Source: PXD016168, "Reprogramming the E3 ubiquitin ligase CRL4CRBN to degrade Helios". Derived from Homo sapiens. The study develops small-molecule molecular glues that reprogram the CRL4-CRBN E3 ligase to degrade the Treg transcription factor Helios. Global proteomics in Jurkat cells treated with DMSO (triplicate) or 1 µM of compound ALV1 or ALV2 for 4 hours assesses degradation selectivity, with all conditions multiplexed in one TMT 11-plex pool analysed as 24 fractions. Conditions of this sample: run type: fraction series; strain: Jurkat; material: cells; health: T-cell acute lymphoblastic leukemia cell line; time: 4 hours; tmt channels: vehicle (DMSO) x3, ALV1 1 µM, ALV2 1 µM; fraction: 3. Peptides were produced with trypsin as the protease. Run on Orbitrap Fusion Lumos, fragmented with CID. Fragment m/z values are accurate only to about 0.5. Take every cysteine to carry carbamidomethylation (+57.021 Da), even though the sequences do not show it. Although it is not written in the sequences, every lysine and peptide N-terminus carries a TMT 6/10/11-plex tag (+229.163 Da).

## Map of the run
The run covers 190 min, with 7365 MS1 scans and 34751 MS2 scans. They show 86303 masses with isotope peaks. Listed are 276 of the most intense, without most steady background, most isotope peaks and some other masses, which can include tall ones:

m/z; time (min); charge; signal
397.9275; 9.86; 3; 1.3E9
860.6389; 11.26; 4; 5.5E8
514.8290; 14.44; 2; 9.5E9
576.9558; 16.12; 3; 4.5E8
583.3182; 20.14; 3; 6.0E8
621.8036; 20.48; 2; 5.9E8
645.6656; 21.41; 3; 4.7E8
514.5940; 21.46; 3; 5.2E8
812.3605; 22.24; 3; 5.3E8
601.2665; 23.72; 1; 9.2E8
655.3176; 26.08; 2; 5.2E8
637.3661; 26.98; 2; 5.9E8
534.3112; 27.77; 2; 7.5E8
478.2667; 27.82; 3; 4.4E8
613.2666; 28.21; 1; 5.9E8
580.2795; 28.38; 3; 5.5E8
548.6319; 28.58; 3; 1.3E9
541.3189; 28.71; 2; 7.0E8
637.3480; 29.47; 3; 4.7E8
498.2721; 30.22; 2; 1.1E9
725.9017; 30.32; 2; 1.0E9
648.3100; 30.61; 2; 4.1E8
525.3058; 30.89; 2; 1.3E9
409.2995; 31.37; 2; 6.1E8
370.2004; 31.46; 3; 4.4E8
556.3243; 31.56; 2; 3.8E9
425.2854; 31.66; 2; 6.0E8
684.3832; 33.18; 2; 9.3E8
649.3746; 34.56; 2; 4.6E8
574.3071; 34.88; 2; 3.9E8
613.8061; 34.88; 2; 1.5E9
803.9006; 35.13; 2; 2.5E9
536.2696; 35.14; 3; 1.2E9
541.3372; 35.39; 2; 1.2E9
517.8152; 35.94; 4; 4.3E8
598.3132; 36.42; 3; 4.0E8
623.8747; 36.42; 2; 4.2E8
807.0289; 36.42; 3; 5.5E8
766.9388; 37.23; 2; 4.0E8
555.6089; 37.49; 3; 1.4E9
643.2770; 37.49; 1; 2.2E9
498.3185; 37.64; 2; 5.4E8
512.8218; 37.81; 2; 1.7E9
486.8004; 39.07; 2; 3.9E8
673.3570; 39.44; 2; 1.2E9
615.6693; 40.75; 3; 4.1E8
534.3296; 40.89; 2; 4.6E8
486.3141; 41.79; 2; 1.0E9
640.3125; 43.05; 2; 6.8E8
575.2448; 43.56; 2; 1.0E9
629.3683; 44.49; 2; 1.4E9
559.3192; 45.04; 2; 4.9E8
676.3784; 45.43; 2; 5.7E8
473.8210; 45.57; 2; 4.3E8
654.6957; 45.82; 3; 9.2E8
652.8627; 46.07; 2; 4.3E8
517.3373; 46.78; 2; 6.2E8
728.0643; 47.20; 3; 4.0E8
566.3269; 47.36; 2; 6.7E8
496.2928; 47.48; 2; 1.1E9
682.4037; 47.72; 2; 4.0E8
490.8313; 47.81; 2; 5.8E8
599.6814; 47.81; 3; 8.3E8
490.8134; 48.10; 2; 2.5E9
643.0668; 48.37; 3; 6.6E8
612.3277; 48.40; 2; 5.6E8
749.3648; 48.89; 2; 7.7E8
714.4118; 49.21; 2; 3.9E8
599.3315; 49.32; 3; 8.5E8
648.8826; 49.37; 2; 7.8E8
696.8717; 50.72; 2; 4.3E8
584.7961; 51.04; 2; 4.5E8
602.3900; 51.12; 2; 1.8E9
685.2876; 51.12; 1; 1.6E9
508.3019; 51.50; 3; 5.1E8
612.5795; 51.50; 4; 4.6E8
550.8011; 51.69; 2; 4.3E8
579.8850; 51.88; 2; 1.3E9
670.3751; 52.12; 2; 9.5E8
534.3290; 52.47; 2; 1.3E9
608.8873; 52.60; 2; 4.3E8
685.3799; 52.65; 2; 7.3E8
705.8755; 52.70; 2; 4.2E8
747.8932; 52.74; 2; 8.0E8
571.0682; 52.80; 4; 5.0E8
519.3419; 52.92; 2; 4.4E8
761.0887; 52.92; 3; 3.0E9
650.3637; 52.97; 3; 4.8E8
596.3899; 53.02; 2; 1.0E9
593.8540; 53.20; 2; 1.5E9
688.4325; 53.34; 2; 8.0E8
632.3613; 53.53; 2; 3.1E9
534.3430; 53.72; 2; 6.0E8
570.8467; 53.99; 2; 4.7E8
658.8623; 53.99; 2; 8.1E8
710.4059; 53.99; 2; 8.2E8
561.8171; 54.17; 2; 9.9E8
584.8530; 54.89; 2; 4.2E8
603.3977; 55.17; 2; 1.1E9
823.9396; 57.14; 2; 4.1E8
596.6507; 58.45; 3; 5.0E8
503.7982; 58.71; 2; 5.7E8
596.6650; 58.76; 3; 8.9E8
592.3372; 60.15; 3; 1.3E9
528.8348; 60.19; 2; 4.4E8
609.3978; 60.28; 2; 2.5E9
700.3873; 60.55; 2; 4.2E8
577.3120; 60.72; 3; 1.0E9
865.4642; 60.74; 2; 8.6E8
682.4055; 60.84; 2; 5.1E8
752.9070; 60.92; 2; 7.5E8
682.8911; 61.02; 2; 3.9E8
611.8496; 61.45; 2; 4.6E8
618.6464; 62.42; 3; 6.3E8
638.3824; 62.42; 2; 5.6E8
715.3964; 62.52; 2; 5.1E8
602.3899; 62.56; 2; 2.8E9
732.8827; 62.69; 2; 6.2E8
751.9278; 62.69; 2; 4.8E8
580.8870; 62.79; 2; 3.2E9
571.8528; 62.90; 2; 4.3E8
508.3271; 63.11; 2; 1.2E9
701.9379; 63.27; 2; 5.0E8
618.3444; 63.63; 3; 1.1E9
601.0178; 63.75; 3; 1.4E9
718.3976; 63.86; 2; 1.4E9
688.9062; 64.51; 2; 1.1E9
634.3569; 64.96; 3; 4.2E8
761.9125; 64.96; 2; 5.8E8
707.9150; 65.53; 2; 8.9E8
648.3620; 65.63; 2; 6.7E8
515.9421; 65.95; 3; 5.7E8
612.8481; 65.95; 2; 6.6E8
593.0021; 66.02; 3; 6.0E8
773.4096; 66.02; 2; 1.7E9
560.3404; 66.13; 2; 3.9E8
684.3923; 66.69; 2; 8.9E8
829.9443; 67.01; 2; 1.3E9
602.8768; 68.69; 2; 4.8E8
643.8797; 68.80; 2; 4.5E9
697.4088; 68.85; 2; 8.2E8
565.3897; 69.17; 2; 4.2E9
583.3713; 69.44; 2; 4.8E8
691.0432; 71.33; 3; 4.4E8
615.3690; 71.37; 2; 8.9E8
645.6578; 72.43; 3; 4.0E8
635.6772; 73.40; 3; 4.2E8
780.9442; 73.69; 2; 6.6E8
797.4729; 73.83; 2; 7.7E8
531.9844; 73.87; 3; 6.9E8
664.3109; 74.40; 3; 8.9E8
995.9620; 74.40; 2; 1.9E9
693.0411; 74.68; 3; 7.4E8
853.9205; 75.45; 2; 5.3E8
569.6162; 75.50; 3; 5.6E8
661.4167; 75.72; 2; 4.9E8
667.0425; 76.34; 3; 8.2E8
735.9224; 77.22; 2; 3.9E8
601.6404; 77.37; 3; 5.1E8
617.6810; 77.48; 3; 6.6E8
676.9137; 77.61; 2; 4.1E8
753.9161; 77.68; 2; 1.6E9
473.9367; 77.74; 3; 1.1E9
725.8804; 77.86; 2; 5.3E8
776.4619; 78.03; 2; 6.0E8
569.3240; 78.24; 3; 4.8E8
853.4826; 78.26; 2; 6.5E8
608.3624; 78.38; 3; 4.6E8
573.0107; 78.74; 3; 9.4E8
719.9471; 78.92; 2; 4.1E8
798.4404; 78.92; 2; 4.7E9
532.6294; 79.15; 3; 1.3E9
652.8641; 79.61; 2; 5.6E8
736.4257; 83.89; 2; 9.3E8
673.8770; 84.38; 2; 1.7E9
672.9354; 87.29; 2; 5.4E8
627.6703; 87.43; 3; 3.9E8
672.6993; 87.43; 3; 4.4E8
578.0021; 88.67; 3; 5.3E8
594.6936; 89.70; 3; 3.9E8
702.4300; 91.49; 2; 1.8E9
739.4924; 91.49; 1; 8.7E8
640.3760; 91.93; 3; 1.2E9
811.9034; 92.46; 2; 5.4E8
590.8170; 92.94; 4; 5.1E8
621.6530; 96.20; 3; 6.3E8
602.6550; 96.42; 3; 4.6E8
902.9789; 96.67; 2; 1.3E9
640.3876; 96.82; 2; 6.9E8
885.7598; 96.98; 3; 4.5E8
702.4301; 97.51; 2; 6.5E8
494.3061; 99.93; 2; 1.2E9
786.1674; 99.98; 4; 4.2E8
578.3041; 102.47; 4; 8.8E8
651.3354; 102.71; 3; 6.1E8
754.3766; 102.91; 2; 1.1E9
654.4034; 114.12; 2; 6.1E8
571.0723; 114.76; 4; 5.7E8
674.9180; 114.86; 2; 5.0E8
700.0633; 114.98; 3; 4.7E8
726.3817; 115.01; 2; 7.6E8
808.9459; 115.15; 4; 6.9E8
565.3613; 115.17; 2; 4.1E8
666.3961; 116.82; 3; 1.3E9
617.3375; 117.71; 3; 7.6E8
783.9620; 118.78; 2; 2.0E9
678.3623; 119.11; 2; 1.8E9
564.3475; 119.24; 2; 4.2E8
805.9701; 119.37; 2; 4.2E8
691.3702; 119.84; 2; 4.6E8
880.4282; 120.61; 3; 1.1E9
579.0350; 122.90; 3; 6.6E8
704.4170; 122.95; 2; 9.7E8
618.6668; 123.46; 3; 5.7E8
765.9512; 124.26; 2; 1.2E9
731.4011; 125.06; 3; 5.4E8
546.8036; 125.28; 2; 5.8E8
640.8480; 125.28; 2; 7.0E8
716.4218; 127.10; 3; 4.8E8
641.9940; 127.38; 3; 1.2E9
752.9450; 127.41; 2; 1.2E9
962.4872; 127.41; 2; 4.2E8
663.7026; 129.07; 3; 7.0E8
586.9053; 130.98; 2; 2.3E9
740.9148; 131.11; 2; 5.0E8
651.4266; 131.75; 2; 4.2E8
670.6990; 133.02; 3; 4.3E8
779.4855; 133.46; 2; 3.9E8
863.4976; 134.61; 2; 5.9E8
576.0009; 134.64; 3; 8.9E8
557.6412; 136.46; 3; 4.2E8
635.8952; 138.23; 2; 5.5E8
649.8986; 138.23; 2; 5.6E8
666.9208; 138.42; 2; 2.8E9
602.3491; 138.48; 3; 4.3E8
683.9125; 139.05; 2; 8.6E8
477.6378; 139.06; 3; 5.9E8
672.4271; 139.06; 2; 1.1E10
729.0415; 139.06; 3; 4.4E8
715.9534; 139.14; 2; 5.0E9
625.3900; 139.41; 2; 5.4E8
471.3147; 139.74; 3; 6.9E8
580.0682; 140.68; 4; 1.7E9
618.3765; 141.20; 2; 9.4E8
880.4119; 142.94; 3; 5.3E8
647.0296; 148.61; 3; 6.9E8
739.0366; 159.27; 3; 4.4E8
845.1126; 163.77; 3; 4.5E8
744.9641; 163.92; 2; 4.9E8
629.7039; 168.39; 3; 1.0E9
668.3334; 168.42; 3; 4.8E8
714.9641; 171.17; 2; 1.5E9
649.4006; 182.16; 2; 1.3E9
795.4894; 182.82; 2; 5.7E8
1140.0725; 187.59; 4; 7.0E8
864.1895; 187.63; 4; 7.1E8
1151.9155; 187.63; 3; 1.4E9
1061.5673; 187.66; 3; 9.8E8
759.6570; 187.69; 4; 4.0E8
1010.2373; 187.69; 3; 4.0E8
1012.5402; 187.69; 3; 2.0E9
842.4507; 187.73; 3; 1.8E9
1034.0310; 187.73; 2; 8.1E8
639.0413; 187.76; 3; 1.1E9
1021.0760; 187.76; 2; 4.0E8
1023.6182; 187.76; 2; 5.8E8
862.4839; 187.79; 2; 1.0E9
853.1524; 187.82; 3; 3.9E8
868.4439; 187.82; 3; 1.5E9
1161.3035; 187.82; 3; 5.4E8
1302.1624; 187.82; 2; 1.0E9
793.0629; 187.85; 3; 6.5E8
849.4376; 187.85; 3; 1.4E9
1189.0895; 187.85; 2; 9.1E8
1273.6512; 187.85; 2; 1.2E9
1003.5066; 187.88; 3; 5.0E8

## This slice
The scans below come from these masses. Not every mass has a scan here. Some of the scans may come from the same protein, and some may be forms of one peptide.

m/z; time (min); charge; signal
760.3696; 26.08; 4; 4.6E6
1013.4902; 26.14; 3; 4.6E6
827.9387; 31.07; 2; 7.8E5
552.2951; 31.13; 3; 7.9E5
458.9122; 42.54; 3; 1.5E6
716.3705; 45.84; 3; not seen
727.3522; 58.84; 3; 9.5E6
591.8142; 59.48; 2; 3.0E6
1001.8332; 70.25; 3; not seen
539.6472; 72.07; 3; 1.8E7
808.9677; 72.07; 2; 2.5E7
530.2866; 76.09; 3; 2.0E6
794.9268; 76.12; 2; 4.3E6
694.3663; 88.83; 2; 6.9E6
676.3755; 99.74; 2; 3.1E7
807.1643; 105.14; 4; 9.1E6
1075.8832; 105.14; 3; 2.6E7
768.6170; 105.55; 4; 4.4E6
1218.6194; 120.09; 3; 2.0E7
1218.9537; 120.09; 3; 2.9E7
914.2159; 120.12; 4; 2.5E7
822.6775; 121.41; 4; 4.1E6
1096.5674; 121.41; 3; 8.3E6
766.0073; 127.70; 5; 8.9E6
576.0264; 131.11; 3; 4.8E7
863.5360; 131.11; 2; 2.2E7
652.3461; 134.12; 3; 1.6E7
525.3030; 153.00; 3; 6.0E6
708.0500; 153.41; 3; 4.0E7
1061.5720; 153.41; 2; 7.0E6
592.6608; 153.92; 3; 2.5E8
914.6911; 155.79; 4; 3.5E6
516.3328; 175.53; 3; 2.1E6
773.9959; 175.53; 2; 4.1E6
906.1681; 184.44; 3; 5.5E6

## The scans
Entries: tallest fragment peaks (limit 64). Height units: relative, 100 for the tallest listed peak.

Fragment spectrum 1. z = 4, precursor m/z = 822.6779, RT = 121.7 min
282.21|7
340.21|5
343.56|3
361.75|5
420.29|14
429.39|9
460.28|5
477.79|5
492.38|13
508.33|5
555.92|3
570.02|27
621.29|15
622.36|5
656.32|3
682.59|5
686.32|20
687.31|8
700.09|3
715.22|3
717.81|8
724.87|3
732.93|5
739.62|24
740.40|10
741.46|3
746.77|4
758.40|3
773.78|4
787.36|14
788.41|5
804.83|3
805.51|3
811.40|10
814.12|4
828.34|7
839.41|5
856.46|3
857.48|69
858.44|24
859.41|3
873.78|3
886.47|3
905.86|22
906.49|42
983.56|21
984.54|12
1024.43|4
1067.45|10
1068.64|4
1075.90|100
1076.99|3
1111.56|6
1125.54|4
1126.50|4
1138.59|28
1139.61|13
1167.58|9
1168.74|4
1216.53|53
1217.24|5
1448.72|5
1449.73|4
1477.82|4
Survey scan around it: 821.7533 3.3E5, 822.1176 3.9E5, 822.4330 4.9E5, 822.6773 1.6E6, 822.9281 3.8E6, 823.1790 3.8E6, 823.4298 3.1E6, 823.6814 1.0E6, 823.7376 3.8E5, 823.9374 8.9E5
Peaks accounted for:
  460.28 y_4
  686.32 y_6
  787.36 y_7
  886.47 y_8
  983.56 y_9
  492.38 y_9²⁺
  1111.56 y_10
  621.29 y_11²⁺
  905.86 y_17²⁺
  1075.90 y_20²⁺
  1167.58 y_22²⁺
  1216.53 y_23²⁺
  758.40 b_5
  429.39 b_6²⁺
  1067.45 b_8
  1138.59 b_9
  1477.82 b_12
  739.62 b_12²⁺
  1024.43 b_18²⁺
  839.41 b_6-H2O
  570.02 b_9²⁺ or b_3
  857.48 b_6 or y_16²⁺
  687.31 y_6+i
  788.41 y_7+i
  984.54 y_9+i
  1068.64 b_8+i
  1139.61 b_9+i
Interpretation: NPESTVPIAPELPPSTSTEQPVTPEPTSR
How sure: very strong, 99%
Close rivals: none in contention
From: Mediator of DNA damage checkpoint protein 1 (MDC1, Q14676)

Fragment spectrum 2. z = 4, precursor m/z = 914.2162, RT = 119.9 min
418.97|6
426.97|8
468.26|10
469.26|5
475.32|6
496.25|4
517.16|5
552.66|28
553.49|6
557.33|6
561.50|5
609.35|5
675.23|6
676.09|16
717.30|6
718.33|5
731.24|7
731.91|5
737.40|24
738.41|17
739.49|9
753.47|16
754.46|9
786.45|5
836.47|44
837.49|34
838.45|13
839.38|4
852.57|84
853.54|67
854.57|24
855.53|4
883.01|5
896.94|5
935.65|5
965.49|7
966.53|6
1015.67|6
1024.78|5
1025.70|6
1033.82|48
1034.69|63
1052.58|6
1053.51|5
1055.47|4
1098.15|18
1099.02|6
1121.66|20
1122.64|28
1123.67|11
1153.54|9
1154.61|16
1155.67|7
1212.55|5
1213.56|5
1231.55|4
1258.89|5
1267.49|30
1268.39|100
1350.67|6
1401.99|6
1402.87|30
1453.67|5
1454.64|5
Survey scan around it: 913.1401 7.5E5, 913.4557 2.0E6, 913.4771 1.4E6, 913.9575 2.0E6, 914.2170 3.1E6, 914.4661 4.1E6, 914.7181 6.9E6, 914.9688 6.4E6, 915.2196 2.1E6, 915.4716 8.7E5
Peaks accounted for:
  475.32 y_4
  836.47 y_7
  965.49 y_8
  1052.58 y_9
  1153.54 y_10
  1033.82 y_19²⁺
  1267.49 y_23²⁺
  557.33 b_3
  753.47 b_5
  852.57 b_6
  1121.66 b_9
  754.46 b_5+i
Interpretation: TPEPVVPTAPELQPSTSTDQPVTSEPTYQATR
How sure: strong, 90%
Close rivals: none in contention
From: Mediator of DNA damage checkpoint protein 1 (MDC1, Q14676)

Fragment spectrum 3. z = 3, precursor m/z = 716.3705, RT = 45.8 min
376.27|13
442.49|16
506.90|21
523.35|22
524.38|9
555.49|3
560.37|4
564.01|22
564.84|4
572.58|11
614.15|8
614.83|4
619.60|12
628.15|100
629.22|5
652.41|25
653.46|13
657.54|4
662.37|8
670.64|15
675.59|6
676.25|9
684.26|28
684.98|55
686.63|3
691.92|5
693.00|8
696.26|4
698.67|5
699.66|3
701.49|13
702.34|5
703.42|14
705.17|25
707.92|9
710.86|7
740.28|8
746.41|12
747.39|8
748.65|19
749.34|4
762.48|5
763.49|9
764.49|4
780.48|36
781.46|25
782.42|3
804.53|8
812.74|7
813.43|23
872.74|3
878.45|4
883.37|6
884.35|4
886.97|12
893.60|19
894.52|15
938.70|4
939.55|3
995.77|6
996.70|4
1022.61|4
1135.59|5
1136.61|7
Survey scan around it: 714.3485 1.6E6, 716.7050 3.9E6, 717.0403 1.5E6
Peaks accounted for:
  376.27 y_1
  523.35 y_2
  652.41 y_3
  780.48 y_4
  893.60 y_5
  1135.59 y_7
  701.49 y_9²⁺
  746.41 b_5
  883.37 b_6
  442.49 b_6²⁺
  506.90 b_7²⁺
  564.01 b_8²⁺
  628.15 b_9²⁺
  684.26 b_10²⁺
  748.65 b_11²⁺
  762.48 y_4-H2O
  763.49 y_4-NH3
  524.38 y_2+i
  653.46 y_3+i
  764.49 y_4-NH3+i
  884.35 b_6+i
Interpretation: AANMEHENQIQEFK
How sure: very strong, 99%
Close rivals: none in contention
From: Centrosomal protein of 112 kDa (CEP112, Q8N8E3)

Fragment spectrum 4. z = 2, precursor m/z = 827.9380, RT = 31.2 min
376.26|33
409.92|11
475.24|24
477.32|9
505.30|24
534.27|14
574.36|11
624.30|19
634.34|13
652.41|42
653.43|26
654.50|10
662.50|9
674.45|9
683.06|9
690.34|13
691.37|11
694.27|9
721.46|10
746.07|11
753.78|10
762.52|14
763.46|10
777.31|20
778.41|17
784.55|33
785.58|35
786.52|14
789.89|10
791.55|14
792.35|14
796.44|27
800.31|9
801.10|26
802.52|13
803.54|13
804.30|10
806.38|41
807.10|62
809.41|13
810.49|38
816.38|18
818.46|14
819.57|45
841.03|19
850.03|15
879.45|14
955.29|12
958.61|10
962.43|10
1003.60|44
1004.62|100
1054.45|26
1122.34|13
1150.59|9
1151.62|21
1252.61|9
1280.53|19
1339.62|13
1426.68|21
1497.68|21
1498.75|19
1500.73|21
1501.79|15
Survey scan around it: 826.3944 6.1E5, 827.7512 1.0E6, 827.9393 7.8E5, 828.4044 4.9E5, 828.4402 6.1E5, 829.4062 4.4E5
Peaks accounted for:
  690.34 y_4
  777.31 y_5
  1003.60 y_7
  652.41 b_4
  634.34 b_4-H2O
  477.32 a_3
  624.30 a_4
  721.46 a_5
  376.26 y_1 or a_2
  505.30 b_3 or y_2
  1150.59 y_8 or b_9
Interpretation: SSTFPESANEK
How sure: very strong, 99%
Close rivals: none in contention
From: Coiled-coil domain-containing protein 186 (CCDC186, Q7Z3E2)

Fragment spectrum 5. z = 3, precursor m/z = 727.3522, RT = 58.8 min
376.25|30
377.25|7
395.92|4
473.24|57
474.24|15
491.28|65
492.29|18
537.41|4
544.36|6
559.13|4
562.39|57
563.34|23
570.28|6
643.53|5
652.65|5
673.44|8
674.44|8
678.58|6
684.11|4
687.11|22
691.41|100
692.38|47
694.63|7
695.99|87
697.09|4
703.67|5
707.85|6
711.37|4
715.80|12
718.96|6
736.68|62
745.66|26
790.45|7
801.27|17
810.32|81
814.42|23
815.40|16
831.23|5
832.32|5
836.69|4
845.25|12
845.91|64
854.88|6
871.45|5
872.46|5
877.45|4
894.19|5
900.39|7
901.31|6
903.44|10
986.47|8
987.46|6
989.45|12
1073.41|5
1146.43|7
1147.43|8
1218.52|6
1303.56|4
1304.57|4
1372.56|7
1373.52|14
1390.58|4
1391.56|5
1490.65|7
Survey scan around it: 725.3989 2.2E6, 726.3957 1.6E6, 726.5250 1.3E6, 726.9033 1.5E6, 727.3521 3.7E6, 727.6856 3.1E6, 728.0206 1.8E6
Peaks accounted for:
  376.25 y_1
  491.28 y_2
  562.39 y_3
  691.41 y_4
  790.45 y_5
  877.45 y_6
  473.24 b_2
  570.28 b_3
  814.42 b_5
  871.45 b_6
  986.47 b_7
  1073.41 b_8
  537.41 b_8²⁺
  1303.56 b_10
  1390.58 b_11
  695.99 b_11²⁺
  745.66 b_12²⁺
  810.32 b_13²⁺
  544.36 y_3-H2O
  673.44 y_4-H2O
  1372.56 b_11-H2O
  1373.52 b_11-NH3
  801.27 b_13-H2O²⁺ or b_13-NH3²⁺
  845.25 b_14²⁺ or y_14-H2O²⁺
  377.25 y_1+i
  492.29 y_2+i
  563.34 y_3+i
  692.38 y_4+i
  1304.57 b_10+i
Interpretation: DQPPFGDSDDSVEADK
How sure: very strong, 99%
Close rivals: none in contention
From: Mediator of DNA damage checkpoint protein 1 (MDC1, Q14676)

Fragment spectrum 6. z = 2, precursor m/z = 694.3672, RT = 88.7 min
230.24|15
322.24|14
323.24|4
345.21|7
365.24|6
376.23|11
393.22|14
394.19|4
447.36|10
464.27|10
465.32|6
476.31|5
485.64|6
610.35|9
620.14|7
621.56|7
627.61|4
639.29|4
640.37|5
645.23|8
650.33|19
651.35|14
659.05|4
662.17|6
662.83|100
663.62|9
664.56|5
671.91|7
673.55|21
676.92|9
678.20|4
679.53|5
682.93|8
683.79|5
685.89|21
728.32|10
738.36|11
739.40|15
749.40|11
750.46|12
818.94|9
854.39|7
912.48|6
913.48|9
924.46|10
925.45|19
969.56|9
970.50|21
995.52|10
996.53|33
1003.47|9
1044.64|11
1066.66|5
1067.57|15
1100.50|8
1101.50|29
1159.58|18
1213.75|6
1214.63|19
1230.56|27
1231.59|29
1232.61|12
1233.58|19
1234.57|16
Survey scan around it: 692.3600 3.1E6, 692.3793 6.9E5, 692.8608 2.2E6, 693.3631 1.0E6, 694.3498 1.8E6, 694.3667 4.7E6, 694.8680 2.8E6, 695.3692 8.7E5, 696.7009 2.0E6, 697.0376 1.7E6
Peaks accounted for:
  476.31 y_4
  639.29 y_5
  738.36 y_6
  924.46 y_8
  995.52 y_9
  393.22 b_1
  464.27 b_2
  650.33 b_4
  749.40 b_5
  912.48 b_6
  969.56 b_7
  1100.50 b_8
  1213.75 b_9
  365.24 a_1
  394.19 b_1+i
Interpretation: YAGEVYGMIR
How sure: strong, 90%
Close rivals: none in contention
From: Phosphatidylinositol 4-kinase alpha (PI4KA, P42356)

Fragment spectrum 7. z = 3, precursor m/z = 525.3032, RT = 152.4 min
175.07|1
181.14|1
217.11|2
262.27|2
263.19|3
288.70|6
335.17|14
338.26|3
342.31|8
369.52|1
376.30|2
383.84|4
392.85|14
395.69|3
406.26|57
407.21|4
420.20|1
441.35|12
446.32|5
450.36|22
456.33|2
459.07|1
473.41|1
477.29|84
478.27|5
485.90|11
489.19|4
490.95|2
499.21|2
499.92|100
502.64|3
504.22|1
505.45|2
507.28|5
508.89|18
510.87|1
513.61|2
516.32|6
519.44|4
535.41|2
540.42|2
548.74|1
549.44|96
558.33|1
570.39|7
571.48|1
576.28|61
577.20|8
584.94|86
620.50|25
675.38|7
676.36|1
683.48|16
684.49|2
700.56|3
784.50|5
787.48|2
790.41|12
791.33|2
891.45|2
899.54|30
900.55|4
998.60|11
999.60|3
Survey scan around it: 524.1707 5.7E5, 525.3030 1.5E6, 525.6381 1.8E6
Peaks accounted for:
  335.17 y_2
  406.26 y_3
  477.29 y_4
  576.28 y_5
  288.70 y_5²⁺
  675.38 y_6
  338.26 y_6²⁺
  790.41 y_7
  395.69 y_7²⁺
  891.45 y_8
  446.32 y_8²⁺
  570.39 b_3
  683.48 b_4
  784.50 b_5
  392.85 b_5²⁺
  899.54 b_6
  450.36 b_6²⁺
  998.60 b_7
  499.92 b_7²⁺
  549.44 b_8²⁺
  584.94 b_9²⁺
  620.50 b_10²⁺
  700.56 b_11²⁺
  441.35 b_6-H2O²⁺
  540.42 b_8-H2O²⁺
  407.21 y_3+i
  478.27 y_4+i
  571.48 b_3+i
  577.20 y_5+i
  676.36 y_6+i
  684.49 b_4+i
  791.33 y_7+i
  900.55 b_6+i
  999.60 b_7+i
Interpretation: ILNITDVVAACR
How sure: very strong, 99%
Close rivals: none in contention
From: Nipped-B-like protein (NIPBL, Q6KC79)

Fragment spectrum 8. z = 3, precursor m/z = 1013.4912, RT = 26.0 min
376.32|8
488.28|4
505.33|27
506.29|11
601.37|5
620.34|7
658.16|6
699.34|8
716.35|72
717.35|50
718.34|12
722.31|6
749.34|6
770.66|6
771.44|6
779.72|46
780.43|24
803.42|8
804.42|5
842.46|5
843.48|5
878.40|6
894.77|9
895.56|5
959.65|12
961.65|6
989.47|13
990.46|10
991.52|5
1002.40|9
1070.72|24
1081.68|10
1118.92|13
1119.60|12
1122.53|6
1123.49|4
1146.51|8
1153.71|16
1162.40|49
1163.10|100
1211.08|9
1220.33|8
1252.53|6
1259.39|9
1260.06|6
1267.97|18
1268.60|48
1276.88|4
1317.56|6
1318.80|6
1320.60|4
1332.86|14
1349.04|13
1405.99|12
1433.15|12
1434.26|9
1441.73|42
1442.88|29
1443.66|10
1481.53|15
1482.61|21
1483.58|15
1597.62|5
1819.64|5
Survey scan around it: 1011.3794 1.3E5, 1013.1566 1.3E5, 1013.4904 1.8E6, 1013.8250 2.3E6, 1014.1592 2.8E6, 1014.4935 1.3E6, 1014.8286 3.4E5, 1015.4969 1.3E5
Peaks accounted for:
  376.32 y_1
  505.33 y_2
  620.34 y_3
  749.34 y_4
  878.40 y_5
  1122.53 y_7
  1481.53 y_10
  1118.92 y_15²⁺
  1162.40 y_16²⁺
  488.28 b_3
  601.37 b_4
  716.35 b_5
  803.42 b_6
  658.16 b_9²⁺
  779.72 b_11²⁺
  894.77 b_13²⁺
  989.47 y_6-H2O
  699.34 b_5-NH3
  770.66 b_11-H2O²⁺
  506.29 y_2+i
  804.42 b_6+i
  990.46 y_6-H2O+i
  1123.49 y_7+i
Interpretation: NGSLDSPGKQDTEEDEEEDEK
How sure: very strong, 99%
Close rivals: none in contention
From: Nuclear migration protein nudC (NUDC, Q9Y266)

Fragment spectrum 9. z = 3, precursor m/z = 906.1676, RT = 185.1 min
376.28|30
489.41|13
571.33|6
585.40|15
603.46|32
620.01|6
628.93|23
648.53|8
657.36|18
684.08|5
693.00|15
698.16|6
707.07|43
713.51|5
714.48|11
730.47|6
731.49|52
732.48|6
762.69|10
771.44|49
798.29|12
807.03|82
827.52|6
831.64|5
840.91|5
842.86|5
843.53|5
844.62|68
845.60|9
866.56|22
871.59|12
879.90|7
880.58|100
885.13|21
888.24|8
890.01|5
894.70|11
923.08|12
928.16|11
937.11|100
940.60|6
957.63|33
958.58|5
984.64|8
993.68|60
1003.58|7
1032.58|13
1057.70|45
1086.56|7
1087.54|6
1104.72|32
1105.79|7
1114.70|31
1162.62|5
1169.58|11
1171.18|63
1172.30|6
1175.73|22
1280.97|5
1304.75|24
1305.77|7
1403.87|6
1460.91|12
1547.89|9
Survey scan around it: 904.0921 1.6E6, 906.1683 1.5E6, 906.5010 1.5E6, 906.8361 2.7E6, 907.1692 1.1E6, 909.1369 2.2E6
Peaks accounted for:
  376.28 y_1
  489.41 y_2
  603.46 y_3
  731.49 y_4
  844.62 y_5
  957.63 y_6
  1104.72 y_7
  1175.73 y_8
  1304.75 y_9
  1403.87 y_10
  1460.91 y_11
  1547.89 y_12
  842.86 y_13²⁺
  730.47 b_4
  831.64 b_5
  1032.58 b_7
  1169.58 b_8
  628.93 b_9²⁺
  657.36 b_10²⁺
  707.07 b_11²⁺
  771.44 b_12²⁺
  807.03 b_13²⁺
  880.58 b_14²⁺
  937.11 b_15²⁺
  993.68 b_16²⁺
  1057.70 b_17²⁺
  1114.70 b_18²⁺
  1171.18 b_19²⁺
  714.48 y_4-NH3
  827.52 y_5-NH3
  940.60 y_6-NH3
  648.53 b_10-H2O²⁺
  762.69 b_12-H2O²⁺
  871.59 b_14-H2O²⁺
  928.16 b_15-H2O²⁺
  984.64 b_16-H2O²⁺
  585.40 y_3-H2O or b_8²⁺
  732.48 y_4+i
  845.60 y_5+i
  958.58 y_6+i
  1105.79 y_7+i
  1305.77 y_9+i
Interpretation: CLLNTSNHSGVEAFIIQNIK
How sure: very strong, 99%
Close rivals: none in contention
From: Glomulin (GLMN, Q92990)

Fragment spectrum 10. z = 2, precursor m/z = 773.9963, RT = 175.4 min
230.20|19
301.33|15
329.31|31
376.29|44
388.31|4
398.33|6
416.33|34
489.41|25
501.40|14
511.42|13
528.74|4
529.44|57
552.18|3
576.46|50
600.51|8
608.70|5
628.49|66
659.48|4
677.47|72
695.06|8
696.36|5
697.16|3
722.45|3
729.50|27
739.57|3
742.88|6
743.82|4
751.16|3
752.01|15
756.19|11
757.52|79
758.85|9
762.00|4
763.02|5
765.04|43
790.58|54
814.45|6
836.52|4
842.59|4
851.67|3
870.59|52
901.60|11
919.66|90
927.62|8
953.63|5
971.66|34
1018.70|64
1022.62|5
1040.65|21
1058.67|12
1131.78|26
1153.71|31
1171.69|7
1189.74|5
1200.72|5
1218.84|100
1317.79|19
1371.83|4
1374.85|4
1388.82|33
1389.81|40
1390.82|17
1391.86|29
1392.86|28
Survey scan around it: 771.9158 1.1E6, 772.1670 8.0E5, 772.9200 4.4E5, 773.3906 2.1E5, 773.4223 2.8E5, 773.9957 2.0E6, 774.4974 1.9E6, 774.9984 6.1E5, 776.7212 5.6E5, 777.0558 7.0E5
Peaks accounted for:
  376.29 y_1
  489.41 y_2
  576.46 y_3
  677.47 y_4
  790.58 y_5
  919.66 y_6
  1018.70 y_7
  1131.78 y_8
  1218.84 y_9
  329.31 b_1
  416.33 b_2
  529.44 b_3
  628.49 b_4
  757.52 b_5
  870.59 b_6
  971.66 b_7
  1058.67 b_8
  1171.69 b_9
  659.48 y_4-H2O
  901.60 y_6-H2O
  1200.72 y_9-H2O
  398.33 b_2-H2O
  511.42 b_3-H2O
  739.57 b_5-H2O
  953.63 b_7-H2O
  1040.65 b_8-H2O
  1153.71 b_9-H2O
  301.33 a_1
  388.31 a_2
  501.40 a_3
  600.51 a_4
  729.50 a_5
  842.59 a_6
  765.04 prec-H2O²⁺
Interpretation: VSLVELTSLK
How sure: very strong, 99%
Close rivals: none in contention
From: Adenine phosphoribosyltransferase (APRT, P07741)

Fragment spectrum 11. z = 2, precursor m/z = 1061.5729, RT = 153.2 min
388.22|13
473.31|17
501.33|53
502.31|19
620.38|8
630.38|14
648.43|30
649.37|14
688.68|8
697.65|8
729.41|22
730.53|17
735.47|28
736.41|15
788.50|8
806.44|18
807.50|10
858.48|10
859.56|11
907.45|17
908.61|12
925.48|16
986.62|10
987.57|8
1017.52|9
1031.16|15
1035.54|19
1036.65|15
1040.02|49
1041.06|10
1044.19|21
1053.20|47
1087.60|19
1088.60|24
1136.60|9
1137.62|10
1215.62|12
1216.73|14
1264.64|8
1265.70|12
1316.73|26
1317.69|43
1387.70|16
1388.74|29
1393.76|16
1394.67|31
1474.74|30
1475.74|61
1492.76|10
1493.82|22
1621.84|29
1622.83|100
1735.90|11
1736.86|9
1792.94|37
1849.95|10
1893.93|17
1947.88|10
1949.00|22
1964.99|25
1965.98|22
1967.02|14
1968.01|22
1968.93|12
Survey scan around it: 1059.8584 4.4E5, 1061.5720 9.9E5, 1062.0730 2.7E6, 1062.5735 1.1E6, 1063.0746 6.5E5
Peaks accounted for:
  729.41 y_6
  858.48 y_7
  986.62 y_8
  1087.60 y_9
  1215.62 y_10
  1316.73 y_11
  1387.70 y_12
  1474.74 y_13
  388.22 b_2
  648.43 b_4
  735.47 b_5
  806.44 b_6
  907.45 b_7
  1035.54 b_8
  1136.60 b_9
  1264.64 b_10
  1393.76 b_11
  1492.76 b_12
  1735.90 b_14
  788.50 b_6-H2O
  1017.52 b_8-H2O
  1475.74 b_12-NH3
  473.31 a_3
  620.38 a_4
  501.33 y_4 or b_3
  630.38 y_5 or b_4-H2O
  1621.84 y_14 or b_13
  649.37 b_4+i
  736.41 b_5+i
  807.50 b_6+i
  908.61 b_7+i
  987.57 y_8+i
  1036.65 b_8+i
  1736.86 b_14+i
Interpretation: TGLFSATQTQEVENLVR
How sure: very strong, 99%
Close rivals: none in contention
From: ATP-dependent RNA helicase DDX55 (DDX55, Q8NHQ9)

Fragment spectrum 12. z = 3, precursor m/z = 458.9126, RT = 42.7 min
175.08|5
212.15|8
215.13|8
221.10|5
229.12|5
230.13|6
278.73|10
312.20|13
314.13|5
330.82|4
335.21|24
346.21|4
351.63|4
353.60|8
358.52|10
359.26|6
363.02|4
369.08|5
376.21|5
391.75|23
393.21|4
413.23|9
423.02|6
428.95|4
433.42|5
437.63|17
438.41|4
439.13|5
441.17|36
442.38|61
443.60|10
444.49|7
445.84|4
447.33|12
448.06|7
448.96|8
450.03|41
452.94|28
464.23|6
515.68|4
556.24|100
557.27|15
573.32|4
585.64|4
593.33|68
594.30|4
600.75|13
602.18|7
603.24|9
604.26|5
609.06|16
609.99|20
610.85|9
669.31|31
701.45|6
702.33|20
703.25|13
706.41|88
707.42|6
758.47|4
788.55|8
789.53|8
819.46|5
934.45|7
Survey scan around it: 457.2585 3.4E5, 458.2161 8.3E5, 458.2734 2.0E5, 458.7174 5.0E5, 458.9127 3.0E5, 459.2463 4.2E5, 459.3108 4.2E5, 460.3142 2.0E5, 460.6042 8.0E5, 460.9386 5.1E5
Peaks accounted for:
  175.08 y_1
  312.20 y_2
  441.17 y_3
  221.10 y_3²⁺
  556.24 y_4
  278.73 y_4²⁺
  669.31 y_5
  335.21 y_5²⁺
  391.75 y_6²⁺
  393.21 b_1
  464.23 b_2
  593.33 b_3
  706.41 b_4
  819.46 b_5
  934.45 b_6
  600.75 b_8²⁺
  452.94 prec-H2O³⁺
  557.27 y_4+i
  594.30 b_3+i
  707.42 b_4+i
Interpretation: YAELLDEHR
How sure: very strong, 99%
Close rivals: none in contention
From: Beta-taxilin (TXLNB, Q8N3L3)

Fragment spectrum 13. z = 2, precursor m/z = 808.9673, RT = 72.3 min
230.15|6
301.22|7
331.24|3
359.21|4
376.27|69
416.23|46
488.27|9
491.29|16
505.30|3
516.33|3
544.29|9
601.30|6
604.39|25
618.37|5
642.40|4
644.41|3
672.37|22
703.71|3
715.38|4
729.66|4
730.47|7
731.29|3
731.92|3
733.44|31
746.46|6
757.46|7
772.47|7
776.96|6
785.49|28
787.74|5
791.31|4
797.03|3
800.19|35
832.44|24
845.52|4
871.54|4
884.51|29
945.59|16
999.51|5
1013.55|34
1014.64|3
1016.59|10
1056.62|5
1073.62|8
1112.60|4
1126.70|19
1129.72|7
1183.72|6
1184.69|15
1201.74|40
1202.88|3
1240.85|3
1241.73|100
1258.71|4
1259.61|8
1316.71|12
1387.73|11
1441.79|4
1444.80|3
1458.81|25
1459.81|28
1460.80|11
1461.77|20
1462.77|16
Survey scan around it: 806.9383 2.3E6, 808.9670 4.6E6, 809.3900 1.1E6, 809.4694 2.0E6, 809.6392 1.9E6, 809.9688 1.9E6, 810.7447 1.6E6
Peaks accounted for:
  376.27 y_1
  491.29 y_2
  604.39 y_3
  733.44 y_4
  832.44 y_5
  945.59 y_6
  1073.62 y_7
  1201.74 y_8
  601.30 y_8²⁺
  1316.71 y_9
  301.22 b_1
  416.23 b_2
  544.29 b_3
  672.37 b_4
  785.49 b_5
  884.51 b_6
  1013.55 b_7
  1126.70 b_8
  1241.73 b_9
  359.21 y_1-NH3
  715.38 y_4-H2O
  1056.62 y_7-NH3
  1183.72 y_8-H2O
  1184.69 y_8-NH3
  516.33 a_3
  644.41 a_4
  757.46 a_5
  800.19 prec-H2O²⁺
  1014.64 b_7+i
  1202.88 y_8+i
Interpretation: ADQQLVEIDK
How sure: very strong, 99%
Close rivals: none in contention
From: Nipped-B-like protein (NIPBL, Q6KC79)

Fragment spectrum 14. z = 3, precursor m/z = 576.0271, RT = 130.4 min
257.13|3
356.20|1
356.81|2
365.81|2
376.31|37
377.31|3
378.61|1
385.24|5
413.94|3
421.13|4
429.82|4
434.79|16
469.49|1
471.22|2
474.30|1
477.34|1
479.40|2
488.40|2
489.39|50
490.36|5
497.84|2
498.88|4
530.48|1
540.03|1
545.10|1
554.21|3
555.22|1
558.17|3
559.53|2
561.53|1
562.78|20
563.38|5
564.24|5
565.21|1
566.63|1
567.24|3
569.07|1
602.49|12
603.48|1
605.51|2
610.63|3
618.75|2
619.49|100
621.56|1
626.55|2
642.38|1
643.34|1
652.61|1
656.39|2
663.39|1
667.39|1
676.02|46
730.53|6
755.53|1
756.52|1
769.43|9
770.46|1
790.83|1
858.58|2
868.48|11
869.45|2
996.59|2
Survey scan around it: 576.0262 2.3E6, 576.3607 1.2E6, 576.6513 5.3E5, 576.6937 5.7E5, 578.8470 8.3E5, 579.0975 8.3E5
Peaks accounted for:
  376.31 y_1
  489.39 y_2
  602.49 y_3
  730.53 y_4
  858.58 y_5
  429.82 y_5²⁺
  769.43 b_6
  385.24 b_6²⁺
  868.48 b_7
  434.79 b_7²⁺
  996.59 b_8
  498.88 b_8²⁺
  562.78 b_9²⁺
  619.49 b_10²⁺
  676.02 b_11²⁺
  567.24 b_4-H2O
  377.31 y_1+i
  490.36 y_2+i
  603.48 y_3+i
  770.46 b_6+i
  869.45 b_7+i
Interpretation: GPNSALVQQLIK
How sure: very strong, 99%
Close rivals: none in contention
From: Serine/threonine-protein phosphatase 6 regulatory subunit 3 (PPP6R3, Q5H9R7)

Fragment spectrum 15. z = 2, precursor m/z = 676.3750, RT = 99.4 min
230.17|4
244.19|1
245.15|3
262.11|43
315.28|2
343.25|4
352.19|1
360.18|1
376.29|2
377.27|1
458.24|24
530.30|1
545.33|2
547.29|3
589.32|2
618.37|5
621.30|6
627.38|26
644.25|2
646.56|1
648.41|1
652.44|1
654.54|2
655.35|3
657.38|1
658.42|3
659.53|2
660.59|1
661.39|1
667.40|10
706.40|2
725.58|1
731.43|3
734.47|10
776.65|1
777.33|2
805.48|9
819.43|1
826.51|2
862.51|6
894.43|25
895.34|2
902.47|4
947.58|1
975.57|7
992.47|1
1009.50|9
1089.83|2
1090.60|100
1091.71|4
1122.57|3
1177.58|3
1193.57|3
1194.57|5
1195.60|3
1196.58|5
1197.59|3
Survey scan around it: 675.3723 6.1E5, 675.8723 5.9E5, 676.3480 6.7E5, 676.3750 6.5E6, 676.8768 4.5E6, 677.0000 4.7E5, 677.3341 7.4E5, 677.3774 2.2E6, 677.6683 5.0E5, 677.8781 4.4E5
Peaks accounted for:
  262.11 y_2
  547.29 y_5
  618.37 y_6
  731.43 y_7
  894.43 y_8
  1009.50 y_9
  343.25 b_1
  458.24 b_2
  621.30 b_3
  734.47 b_4
  805.48 b_5
  862.51 b_6
  975.57 b_7
  1090.60 b_8
  1177.58 b_9
  245.15 y_2-NH3
  315.28 a_1
  667.40 prec-H2O²⁺
  895.34 y_8+i
  1091.71 b_8+i
Interpretation: IDYIAGLDSR
How sure: very strong, 99%
Close rivals: none in contention
From: Adenine phosphoribosyltransferase (APRT, P07741)

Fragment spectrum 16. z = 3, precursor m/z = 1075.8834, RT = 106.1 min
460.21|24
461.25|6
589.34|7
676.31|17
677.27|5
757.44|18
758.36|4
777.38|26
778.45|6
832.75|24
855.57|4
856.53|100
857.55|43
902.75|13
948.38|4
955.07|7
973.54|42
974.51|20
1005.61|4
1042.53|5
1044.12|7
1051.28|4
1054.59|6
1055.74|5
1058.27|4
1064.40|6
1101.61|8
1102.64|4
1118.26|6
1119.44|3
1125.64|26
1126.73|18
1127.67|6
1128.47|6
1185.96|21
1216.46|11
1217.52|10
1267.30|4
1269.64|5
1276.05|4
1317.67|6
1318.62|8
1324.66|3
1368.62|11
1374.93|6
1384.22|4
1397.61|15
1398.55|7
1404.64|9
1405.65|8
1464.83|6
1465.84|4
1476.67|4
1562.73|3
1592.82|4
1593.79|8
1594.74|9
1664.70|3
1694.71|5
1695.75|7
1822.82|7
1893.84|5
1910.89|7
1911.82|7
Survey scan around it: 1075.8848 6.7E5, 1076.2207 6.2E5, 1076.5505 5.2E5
Peaks accounted for:
  460.21 y_4
  589.34 y_5
  676.31 y_6
  777.38 y_7
  973.54 y_9
  1101.61 y_10
  1317.67 y_12
  1404.64 y_13
  1562.73 y_15
  1051.28 y_20²⁺
  1185.96 y_23²⁺
  757.44 b_5
  856.53 b_6
  1054.59 b_8
  1125.64 b_9
  1464.83 b_12
  1592.82 b_13
  832.75 b_14²⁺
  955.07 b_17²⁺
  1005.61 b_18²⁺
  902.75 b_16-H2O²⁺
  1118.26 b_20-H2O²⁺
  1216.46 y_11 or b_22-H2O²⁺
  461.25 y_4+i
  677.27 y_6+i
  758.36 b_5+i
  778.45 y_7+i
  857.55 b_6+i
  974.51 y_9+i
  1055.74 b_8+i
  1102.64 y_10+i
  1126.73 b_9+i
  1405.65 y_13+i
  1465.84 b_12+i
Interpretation: TPETVVPTAPELQASASTDQPVTSEPTSR
How sure: very strong, 99%
Close rivals: none in contention
From: Mediator of DNA damage checkpoint protein 1 (MDC1, Q14676)

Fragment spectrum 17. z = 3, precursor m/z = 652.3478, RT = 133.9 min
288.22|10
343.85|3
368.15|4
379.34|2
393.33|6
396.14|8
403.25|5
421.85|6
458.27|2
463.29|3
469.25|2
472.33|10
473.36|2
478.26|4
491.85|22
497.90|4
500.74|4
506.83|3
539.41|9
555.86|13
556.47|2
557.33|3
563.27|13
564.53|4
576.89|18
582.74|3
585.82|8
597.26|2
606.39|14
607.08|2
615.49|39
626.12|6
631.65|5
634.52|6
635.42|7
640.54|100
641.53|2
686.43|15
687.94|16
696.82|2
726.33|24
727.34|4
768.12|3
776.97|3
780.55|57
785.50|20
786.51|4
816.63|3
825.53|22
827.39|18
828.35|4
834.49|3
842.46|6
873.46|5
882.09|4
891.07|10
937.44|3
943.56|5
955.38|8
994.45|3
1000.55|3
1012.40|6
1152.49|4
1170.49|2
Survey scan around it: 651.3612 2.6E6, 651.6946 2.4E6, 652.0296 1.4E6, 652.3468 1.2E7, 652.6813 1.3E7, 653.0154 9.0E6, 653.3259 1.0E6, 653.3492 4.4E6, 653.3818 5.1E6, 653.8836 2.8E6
Peaks accounted for:
  288.22 y_2
  403.25 y_3
  563.27 y_4
  726.33 y_5
  827.39 y_6
  955.38 y_7
  478.26 y_7²⁺
  1012.40 y_8
  506.83 y_8²⁺
  557.33 y_9²⁺
  1170.49 y_10
  585.82 y_10²⁺
  635.42 y_11²⁺
  539.41 b_3
  686.43 b_4
  785.50 b_5
  842.46 b_6
  943.56 b_7
  472.33 b_7²⁺
  1000.55 b_8
  615.49 b_10²⁺
  776.97 b_12²⁺
  834.49 b_13²⁺
  891.07 b_14²⁺
  937.44 y_7-H2O
  994.45 y_8-H2O
  1152.49 y_10-H2O
  576.89 y_10-H2O²⁺
  491.85 b_8-H2O²⁺
  555.86 b_9-H2O²⁺
  606.39 b_10-H2O²⁺
  687.94 b_11-H2O²⁺
  825.53 b_13-H2O²⁺ or b_6-NH3
  727.34 y_5+i
  786.51 b_5+i
  828.35 y_6+i
Interpretation: PIVFVGTGQTYCDLR
How sure: very strong, 99%
Close rivals: none in contention
From: Signal recognition particle receptor subunit alpha (SRPRA, P08240)

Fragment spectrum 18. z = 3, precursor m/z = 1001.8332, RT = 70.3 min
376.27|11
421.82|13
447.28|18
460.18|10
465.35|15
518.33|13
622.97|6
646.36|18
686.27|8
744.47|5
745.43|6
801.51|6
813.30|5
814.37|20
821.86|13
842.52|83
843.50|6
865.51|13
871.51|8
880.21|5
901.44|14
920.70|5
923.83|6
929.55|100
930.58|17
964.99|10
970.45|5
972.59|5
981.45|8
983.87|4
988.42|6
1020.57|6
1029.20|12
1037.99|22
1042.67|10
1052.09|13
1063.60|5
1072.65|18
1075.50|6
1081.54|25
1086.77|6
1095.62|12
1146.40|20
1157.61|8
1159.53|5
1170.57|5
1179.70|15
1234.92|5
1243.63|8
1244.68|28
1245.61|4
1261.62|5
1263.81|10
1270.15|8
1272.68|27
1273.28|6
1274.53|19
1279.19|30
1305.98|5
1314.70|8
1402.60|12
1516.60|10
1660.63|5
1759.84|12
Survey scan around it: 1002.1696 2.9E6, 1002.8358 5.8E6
Peaks accounted for:
  376.27 y_1
  686.27 y_3
  1244.68 y_8
  622.97 y_8²⁺
  801.51 y_11²⁺
  1095.62 y_16²⁺
  1274.53 y_19²⁺
  814.37 b_5
  929.55 b_6
  1402.60 b_10
  1759.84 b_13
  1159.53 b_18²⁺
  1314.70 b_20²⁺
  964.99 y_14-H2O²⁺
  1170.57 b_8-H2O
  1272.68 b_9-NH3
  871.51 b_13-H2O²⁺
  1261.62 a_9
  1037.99 y_15²⁺ or b_16²⁺
  1245.61 y_8+i
Interpretation: NLIPFDQMTIEDLNEAFPET[Phospho]K
How sure: moderate, 75%
Close rivals: none in contention
From: ATP synthase peripheral stalk subunit d, mitochondrial (ATP5PD, O75947), if the peptide is right

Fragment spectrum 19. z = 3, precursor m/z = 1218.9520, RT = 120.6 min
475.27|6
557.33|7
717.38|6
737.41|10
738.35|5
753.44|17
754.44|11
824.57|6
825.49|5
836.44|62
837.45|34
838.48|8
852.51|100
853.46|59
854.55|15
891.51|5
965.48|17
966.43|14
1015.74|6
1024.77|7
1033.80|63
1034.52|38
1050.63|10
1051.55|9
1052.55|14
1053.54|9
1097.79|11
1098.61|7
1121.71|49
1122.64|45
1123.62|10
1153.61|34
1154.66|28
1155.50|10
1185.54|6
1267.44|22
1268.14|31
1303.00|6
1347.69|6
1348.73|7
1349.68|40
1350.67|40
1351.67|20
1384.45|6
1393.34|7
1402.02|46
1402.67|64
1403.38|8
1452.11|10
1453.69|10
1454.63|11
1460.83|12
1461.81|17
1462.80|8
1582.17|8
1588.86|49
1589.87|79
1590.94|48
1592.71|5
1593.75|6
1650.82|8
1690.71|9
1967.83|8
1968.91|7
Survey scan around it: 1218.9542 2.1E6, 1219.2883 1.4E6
Peaks accounted for:
  475.27 y_4
  836.44 y_7
  965.48 y_8
  1052.55 y_9
  1153.61 y_10
  1349.68 y_12
  1592.71 y_14
  1033.80 y_19²⁺
  1097.79 y_20²⁺
  1267.44 y_23²⁺
  1402.02 y_26²⁺
  557.33 b_3
  753.44 b_5
  852.51 b_6
  1050.63 b_8
  1121.71 b_9
  1347.69 b_11
  1460.83 b_12
  1588.86 b_13
  1034.52 y_9-H2O
  824.57 a_6
  754.44 b_5+i
  837.45 y_7+i
  853.46 b_6+i
  1053.54 y_9+i
  1154.66 y_10+i
  1350.67 y_12+i
  1593.75 y_14+i
Interpretation: TPEPVVPTAPELQPSTSTDQPVTSEPTYQATR with an M+1 precursor
How sure: weak, 50%
Close rivals: TPEPVVPTAPELQPSTSTDQ[Deamidated]PVTSEPTYQATR (very weak, 25%); TPEPVVPTAPELQ[Deamidated]PSTSTDQPVTSEPTYQATR (very weak, 10%)
From: Mediator of DNA damage checkpoint protein 1 (MDC1, Q14676)

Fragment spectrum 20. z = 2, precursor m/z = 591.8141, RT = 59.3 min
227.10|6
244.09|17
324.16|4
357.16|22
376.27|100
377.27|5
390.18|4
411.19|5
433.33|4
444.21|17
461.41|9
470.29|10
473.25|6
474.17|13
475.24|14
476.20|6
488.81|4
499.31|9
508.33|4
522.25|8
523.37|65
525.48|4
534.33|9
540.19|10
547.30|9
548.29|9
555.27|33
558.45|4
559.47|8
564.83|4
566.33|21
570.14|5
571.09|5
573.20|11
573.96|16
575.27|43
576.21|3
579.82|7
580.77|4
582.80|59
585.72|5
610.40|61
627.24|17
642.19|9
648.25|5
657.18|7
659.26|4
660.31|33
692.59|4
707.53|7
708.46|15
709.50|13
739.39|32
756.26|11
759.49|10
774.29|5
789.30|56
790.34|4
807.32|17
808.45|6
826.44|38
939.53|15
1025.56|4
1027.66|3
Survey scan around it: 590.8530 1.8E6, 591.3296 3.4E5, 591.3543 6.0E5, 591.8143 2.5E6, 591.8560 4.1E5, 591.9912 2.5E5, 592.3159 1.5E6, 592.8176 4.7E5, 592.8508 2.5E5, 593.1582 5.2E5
Peaks accounted for: none
Interpretation: unidentified

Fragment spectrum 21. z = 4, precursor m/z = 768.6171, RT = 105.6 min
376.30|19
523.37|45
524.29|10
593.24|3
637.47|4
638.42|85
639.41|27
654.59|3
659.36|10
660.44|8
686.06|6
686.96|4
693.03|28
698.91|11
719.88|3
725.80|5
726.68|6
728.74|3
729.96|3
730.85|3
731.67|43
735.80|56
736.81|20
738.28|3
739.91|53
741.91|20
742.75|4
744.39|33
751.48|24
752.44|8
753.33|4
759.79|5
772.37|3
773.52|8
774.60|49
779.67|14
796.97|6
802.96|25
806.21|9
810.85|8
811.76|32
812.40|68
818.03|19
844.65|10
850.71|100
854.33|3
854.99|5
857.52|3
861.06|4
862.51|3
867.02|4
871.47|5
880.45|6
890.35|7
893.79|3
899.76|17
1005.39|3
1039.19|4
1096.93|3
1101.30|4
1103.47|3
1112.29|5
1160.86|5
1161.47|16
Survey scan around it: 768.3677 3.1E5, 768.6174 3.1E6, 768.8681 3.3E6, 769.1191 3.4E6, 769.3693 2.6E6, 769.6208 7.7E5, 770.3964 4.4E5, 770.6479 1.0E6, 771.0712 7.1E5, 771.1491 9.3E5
Peaks accounted for:
  376.30 y_1
  523.37 y_2
  638.42 y_3
  751.48 y_4
  880.45 y_5
  659.36 b_4
  772.37 b_5
  693.03 b_16³⁺
  731.67 b_17³⁺
  1161.47 b_18²⁺
  774.60 b_18³⁺
  812.40 b_19³⁺
  850.71 b_20³⁺
  899.76 b_21³⁺
  862.51 y_5-H2O
  698.91 b_17-H3PO4³⁺
  1112.29 b_18-H3PO4²⁺
  779.67 b_19-H3PO4³⁺
  818.03 b_20-H3PO4³⁺
  741.91 b_18-H3PO4³⁺ or b_11²⁺
  744.39 prec-H3PO4⁴⁺
  524.29 y_2+i
  639.41 y_3+i
  752.44 y_4+i
Interpretation: NTVDLVTTCHIHSSS[Phospho]DDEIDFK
How sure: very weak, 35%
Close rivals: NTVDLVTTCHIHSS[Phospho]SDDEIDFK (very weak, 35%); NTVDLVTTCHIHS[Phospho]SSDDEIDFK (very weak, 15%); NTVDLVT[Phospho]TCHIHSSSDDEIDFK (very weak, 5%)
From: Serine/threonine-protein phosphatase 6 regulatory subunit 3 (PPP6R3, Q5H9R7)

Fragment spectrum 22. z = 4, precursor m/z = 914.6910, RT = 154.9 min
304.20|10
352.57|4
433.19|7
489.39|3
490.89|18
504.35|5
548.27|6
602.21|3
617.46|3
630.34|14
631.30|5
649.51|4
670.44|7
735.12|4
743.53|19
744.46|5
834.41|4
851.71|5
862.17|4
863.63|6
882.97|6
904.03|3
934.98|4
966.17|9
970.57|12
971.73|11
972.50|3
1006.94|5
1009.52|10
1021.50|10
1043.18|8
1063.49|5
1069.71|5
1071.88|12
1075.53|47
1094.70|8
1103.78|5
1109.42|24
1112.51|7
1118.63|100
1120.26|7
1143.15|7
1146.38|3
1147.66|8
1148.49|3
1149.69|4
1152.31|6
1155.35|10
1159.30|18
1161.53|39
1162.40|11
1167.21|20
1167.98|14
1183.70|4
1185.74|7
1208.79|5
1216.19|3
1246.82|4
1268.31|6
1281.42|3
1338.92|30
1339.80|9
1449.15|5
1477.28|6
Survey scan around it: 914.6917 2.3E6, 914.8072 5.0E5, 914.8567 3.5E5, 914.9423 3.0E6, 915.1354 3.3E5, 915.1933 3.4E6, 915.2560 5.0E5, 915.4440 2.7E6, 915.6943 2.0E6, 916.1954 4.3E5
Peaks accounted for:
  304.20 y_2
  433.19 y_3
  548.27 y_4
  490.89 y_7²⁺
  670.44 y_10²⁺
  863.63 y_13²⁺
  1009.52 y_25³⁺
  1071.88 y_27³⁺
  1109.42 y_28³⁺
  630.34 b_4
  743.53 b_5
  966.17 b_16²⁺
  1094.70 b_18²⁺
  1159.30 b_19²⁺
  1281.42 b_21²⁺
  1338.92 b_22²⁺
  1075.53 b_26³⁺
  1021.50 b_17-NH3²⁺ or b_17-H2O²⁺
  1118.63 b_27³⁺ or y_17-H2O²⁺
  1161.53 b_9 or b_28³⁺
  631.30 b_4+i
  744.46 b_5+i
Interpretation: TLGEIPTYGLAGNREEQEELMDFERDEER
How sure: very strong, 99%
Close rivals: none in contention
From: U4/U6.U5 tri-snRNP-associated protein 1 (SART1, O43290)

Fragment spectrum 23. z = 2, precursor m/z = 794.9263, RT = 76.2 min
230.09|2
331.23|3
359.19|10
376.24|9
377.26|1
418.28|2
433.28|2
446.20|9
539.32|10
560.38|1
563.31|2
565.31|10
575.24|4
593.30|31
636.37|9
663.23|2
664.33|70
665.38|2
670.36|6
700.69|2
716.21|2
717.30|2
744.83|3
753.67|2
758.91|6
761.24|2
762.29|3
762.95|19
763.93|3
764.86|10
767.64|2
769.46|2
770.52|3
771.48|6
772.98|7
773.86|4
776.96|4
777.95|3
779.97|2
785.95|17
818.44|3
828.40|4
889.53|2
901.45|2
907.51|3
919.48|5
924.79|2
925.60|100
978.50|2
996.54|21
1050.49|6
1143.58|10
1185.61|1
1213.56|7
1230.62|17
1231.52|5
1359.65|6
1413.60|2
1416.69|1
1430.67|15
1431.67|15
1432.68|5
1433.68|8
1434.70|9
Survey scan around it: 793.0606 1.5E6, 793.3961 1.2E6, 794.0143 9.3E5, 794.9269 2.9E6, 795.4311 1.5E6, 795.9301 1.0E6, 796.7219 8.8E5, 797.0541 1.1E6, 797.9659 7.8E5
Peaks accounted for:
  376.24 y_1
  539.32 y_2
  670.36 y_3
  771.48 y_4
  828.40 y_5
  925.60 y_6
  996.54 y_7
  1143.58 y_8
  1230.62 y_9
  359.19 b_1
  446.20 b_2
  593.30 b_3
  664.33 b_4
  761.24 b_5
  818.44 b_6
  919.48 b_7
  1050.49 b_8
  907.51 y_6-H2O
  978.50 y_7-H2O
  575.24 b_3-H2O
  901.45 b_7-H2O
  331.23 a_1
  565.31 a_3
  636.37 a_4
  785.95 prec-H2O²⁺
  377.26 y_1+i
  665.38 b_4+i
  1231.52 y_9+i
Interpretation: ESFAPGTMYK
How sure: very strong, 99%
Close rivals: none in contention
From: RNA-binding protein 41 (RBM41, Q96IZ5)

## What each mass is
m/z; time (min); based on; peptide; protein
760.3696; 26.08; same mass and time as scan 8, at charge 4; NGSLDSPGKQDTEEDEEEDEK; NUDC
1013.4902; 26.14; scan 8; NGSLDSPGKQDTEEDEEEDEK; NUDC
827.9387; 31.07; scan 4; SSTFPESANEK; CCDC186
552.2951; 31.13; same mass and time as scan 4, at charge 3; SSTFPESANEK; CCDC186
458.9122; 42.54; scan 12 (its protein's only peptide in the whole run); YAELLDEHR; TXLNB (rests on one peptide)
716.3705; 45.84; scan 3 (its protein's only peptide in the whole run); AANMEHENQIQEFK; CEP112 (rests on one peptide)
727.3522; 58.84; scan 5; DQPPFGDSDDSVEADK; MDC1
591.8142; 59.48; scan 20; unknown; -
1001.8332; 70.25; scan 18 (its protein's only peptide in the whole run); NLIPFDQMTIEDLNEAFPET[Phospho]K (uncertain); ATP5PD, if the peptide is right (rests on one peptide)
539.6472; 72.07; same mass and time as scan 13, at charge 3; ADQQLVEIDK; NIPBL
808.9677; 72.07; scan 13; ADQQLVEIDK; NIPBL
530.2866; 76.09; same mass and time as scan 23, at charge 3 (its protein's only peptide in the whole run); ESFAPGTMYK; RBM41 (rests on one peptide)
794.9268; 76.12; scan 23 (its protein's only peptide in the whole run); ESFAPGTMYK; RBM41 (rests on one peptide)
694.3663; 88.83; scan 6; YAGEVYGMIR; PI4KA
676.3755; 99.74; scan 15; IDYIAGLDSR; APRT
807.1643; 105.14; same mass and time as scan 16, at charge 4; TPETVVPTAPELQASASTDQPVTSEPTSR; MDC1
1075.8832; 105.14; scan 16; TPETVVPTAPELQASASTDQPVTSEPTSR; MDC1
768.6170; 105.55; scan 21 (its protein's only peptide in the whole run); NTVDLVTTCHIHSSS[Phospho]DDEIDFK (site uncertain); PPP6R3 (rests on one peptide)
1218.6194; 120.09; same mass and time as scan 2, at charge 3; TPEPVVPTAPELQPSTSTDQPVTSEPTYQATR; MDC1
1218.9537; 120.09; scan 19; TPEPVVPTAPELQPSTSTDQPVTSEPTYQATR with an M+1 precursor (modification uncertain); MDC1
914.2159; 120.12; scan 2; TPEPVVPTAPELQPSTSTDQPVTSEPTYQATR; MDC1
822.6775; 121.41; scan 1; NPESTVPIAPELPPSTSTEQPVTPEPTSR; MDC1
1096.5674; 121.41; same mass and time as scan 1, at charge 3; NPESTVPIAPELPPSTSTEQPVTPEPTSR; MDC1
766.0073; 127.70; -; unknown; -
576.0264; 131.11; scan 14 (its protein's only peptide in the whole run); GPNSALVQQLIK; PPP6R3 (rests on one peptide)
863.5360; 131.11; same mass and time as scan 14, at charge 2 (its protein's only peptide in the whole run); GPNSALVQQLIK; PPP6R3 (rests on one peptide)
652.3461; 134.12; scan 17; PIVFVGTGQTYCDLR; SRPRA
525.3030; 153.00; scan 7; ILNITDVVAACR; NIPBL
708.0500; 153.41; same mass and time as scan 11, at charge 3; TGLFSATQTQEVENLVR; DDX55
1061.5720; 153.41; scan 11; TGLFSATQTQEVENLVR; DDX55
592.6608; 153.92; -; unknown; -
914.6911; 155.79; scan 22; TLGEIPTYGLAGNREEQEELMDFERDEER; SART1
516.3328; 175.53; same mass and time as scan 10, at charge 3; VSLVELTSLK; APRT
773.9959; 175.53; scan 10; VSLVELTSLK; APRT
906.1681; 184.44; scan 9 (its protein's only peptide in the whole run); CLLNTSNHSGVEAFIIQNIK; GLMN (rests on one peptide)

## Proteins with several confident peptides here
- Scans 1, 2, 5, 16 and 19: 4 peptides of Mediator of DNA damage checkpoint protein 1 (MDC1, Q14676). These scans cover residues 488-503, 1239-1270, 1362-1390 and 1485-1513 of its 2089 residues.
- Scans 7 and 13: 2 peptides of Nipped-B-like protein (NIPBL, Q6KC79). These scans cover residues 1930-1941 and 2338-2347 of its 2804 residues.
- Scans 10 and 15: 2 peptides of Adenine phosphoribosyltransferase (APRT, P07741). These scans cover residues 58-67 and 154-163 of its 180 residues.
- Scans 14 and 21: 2 peptides of Serine/threonine-protein phosphatase 6 regulatory subunit 3 (PPP6R3, Q5H9R7). These scans cover residues 475-486 and 511-532 of its 873 residues.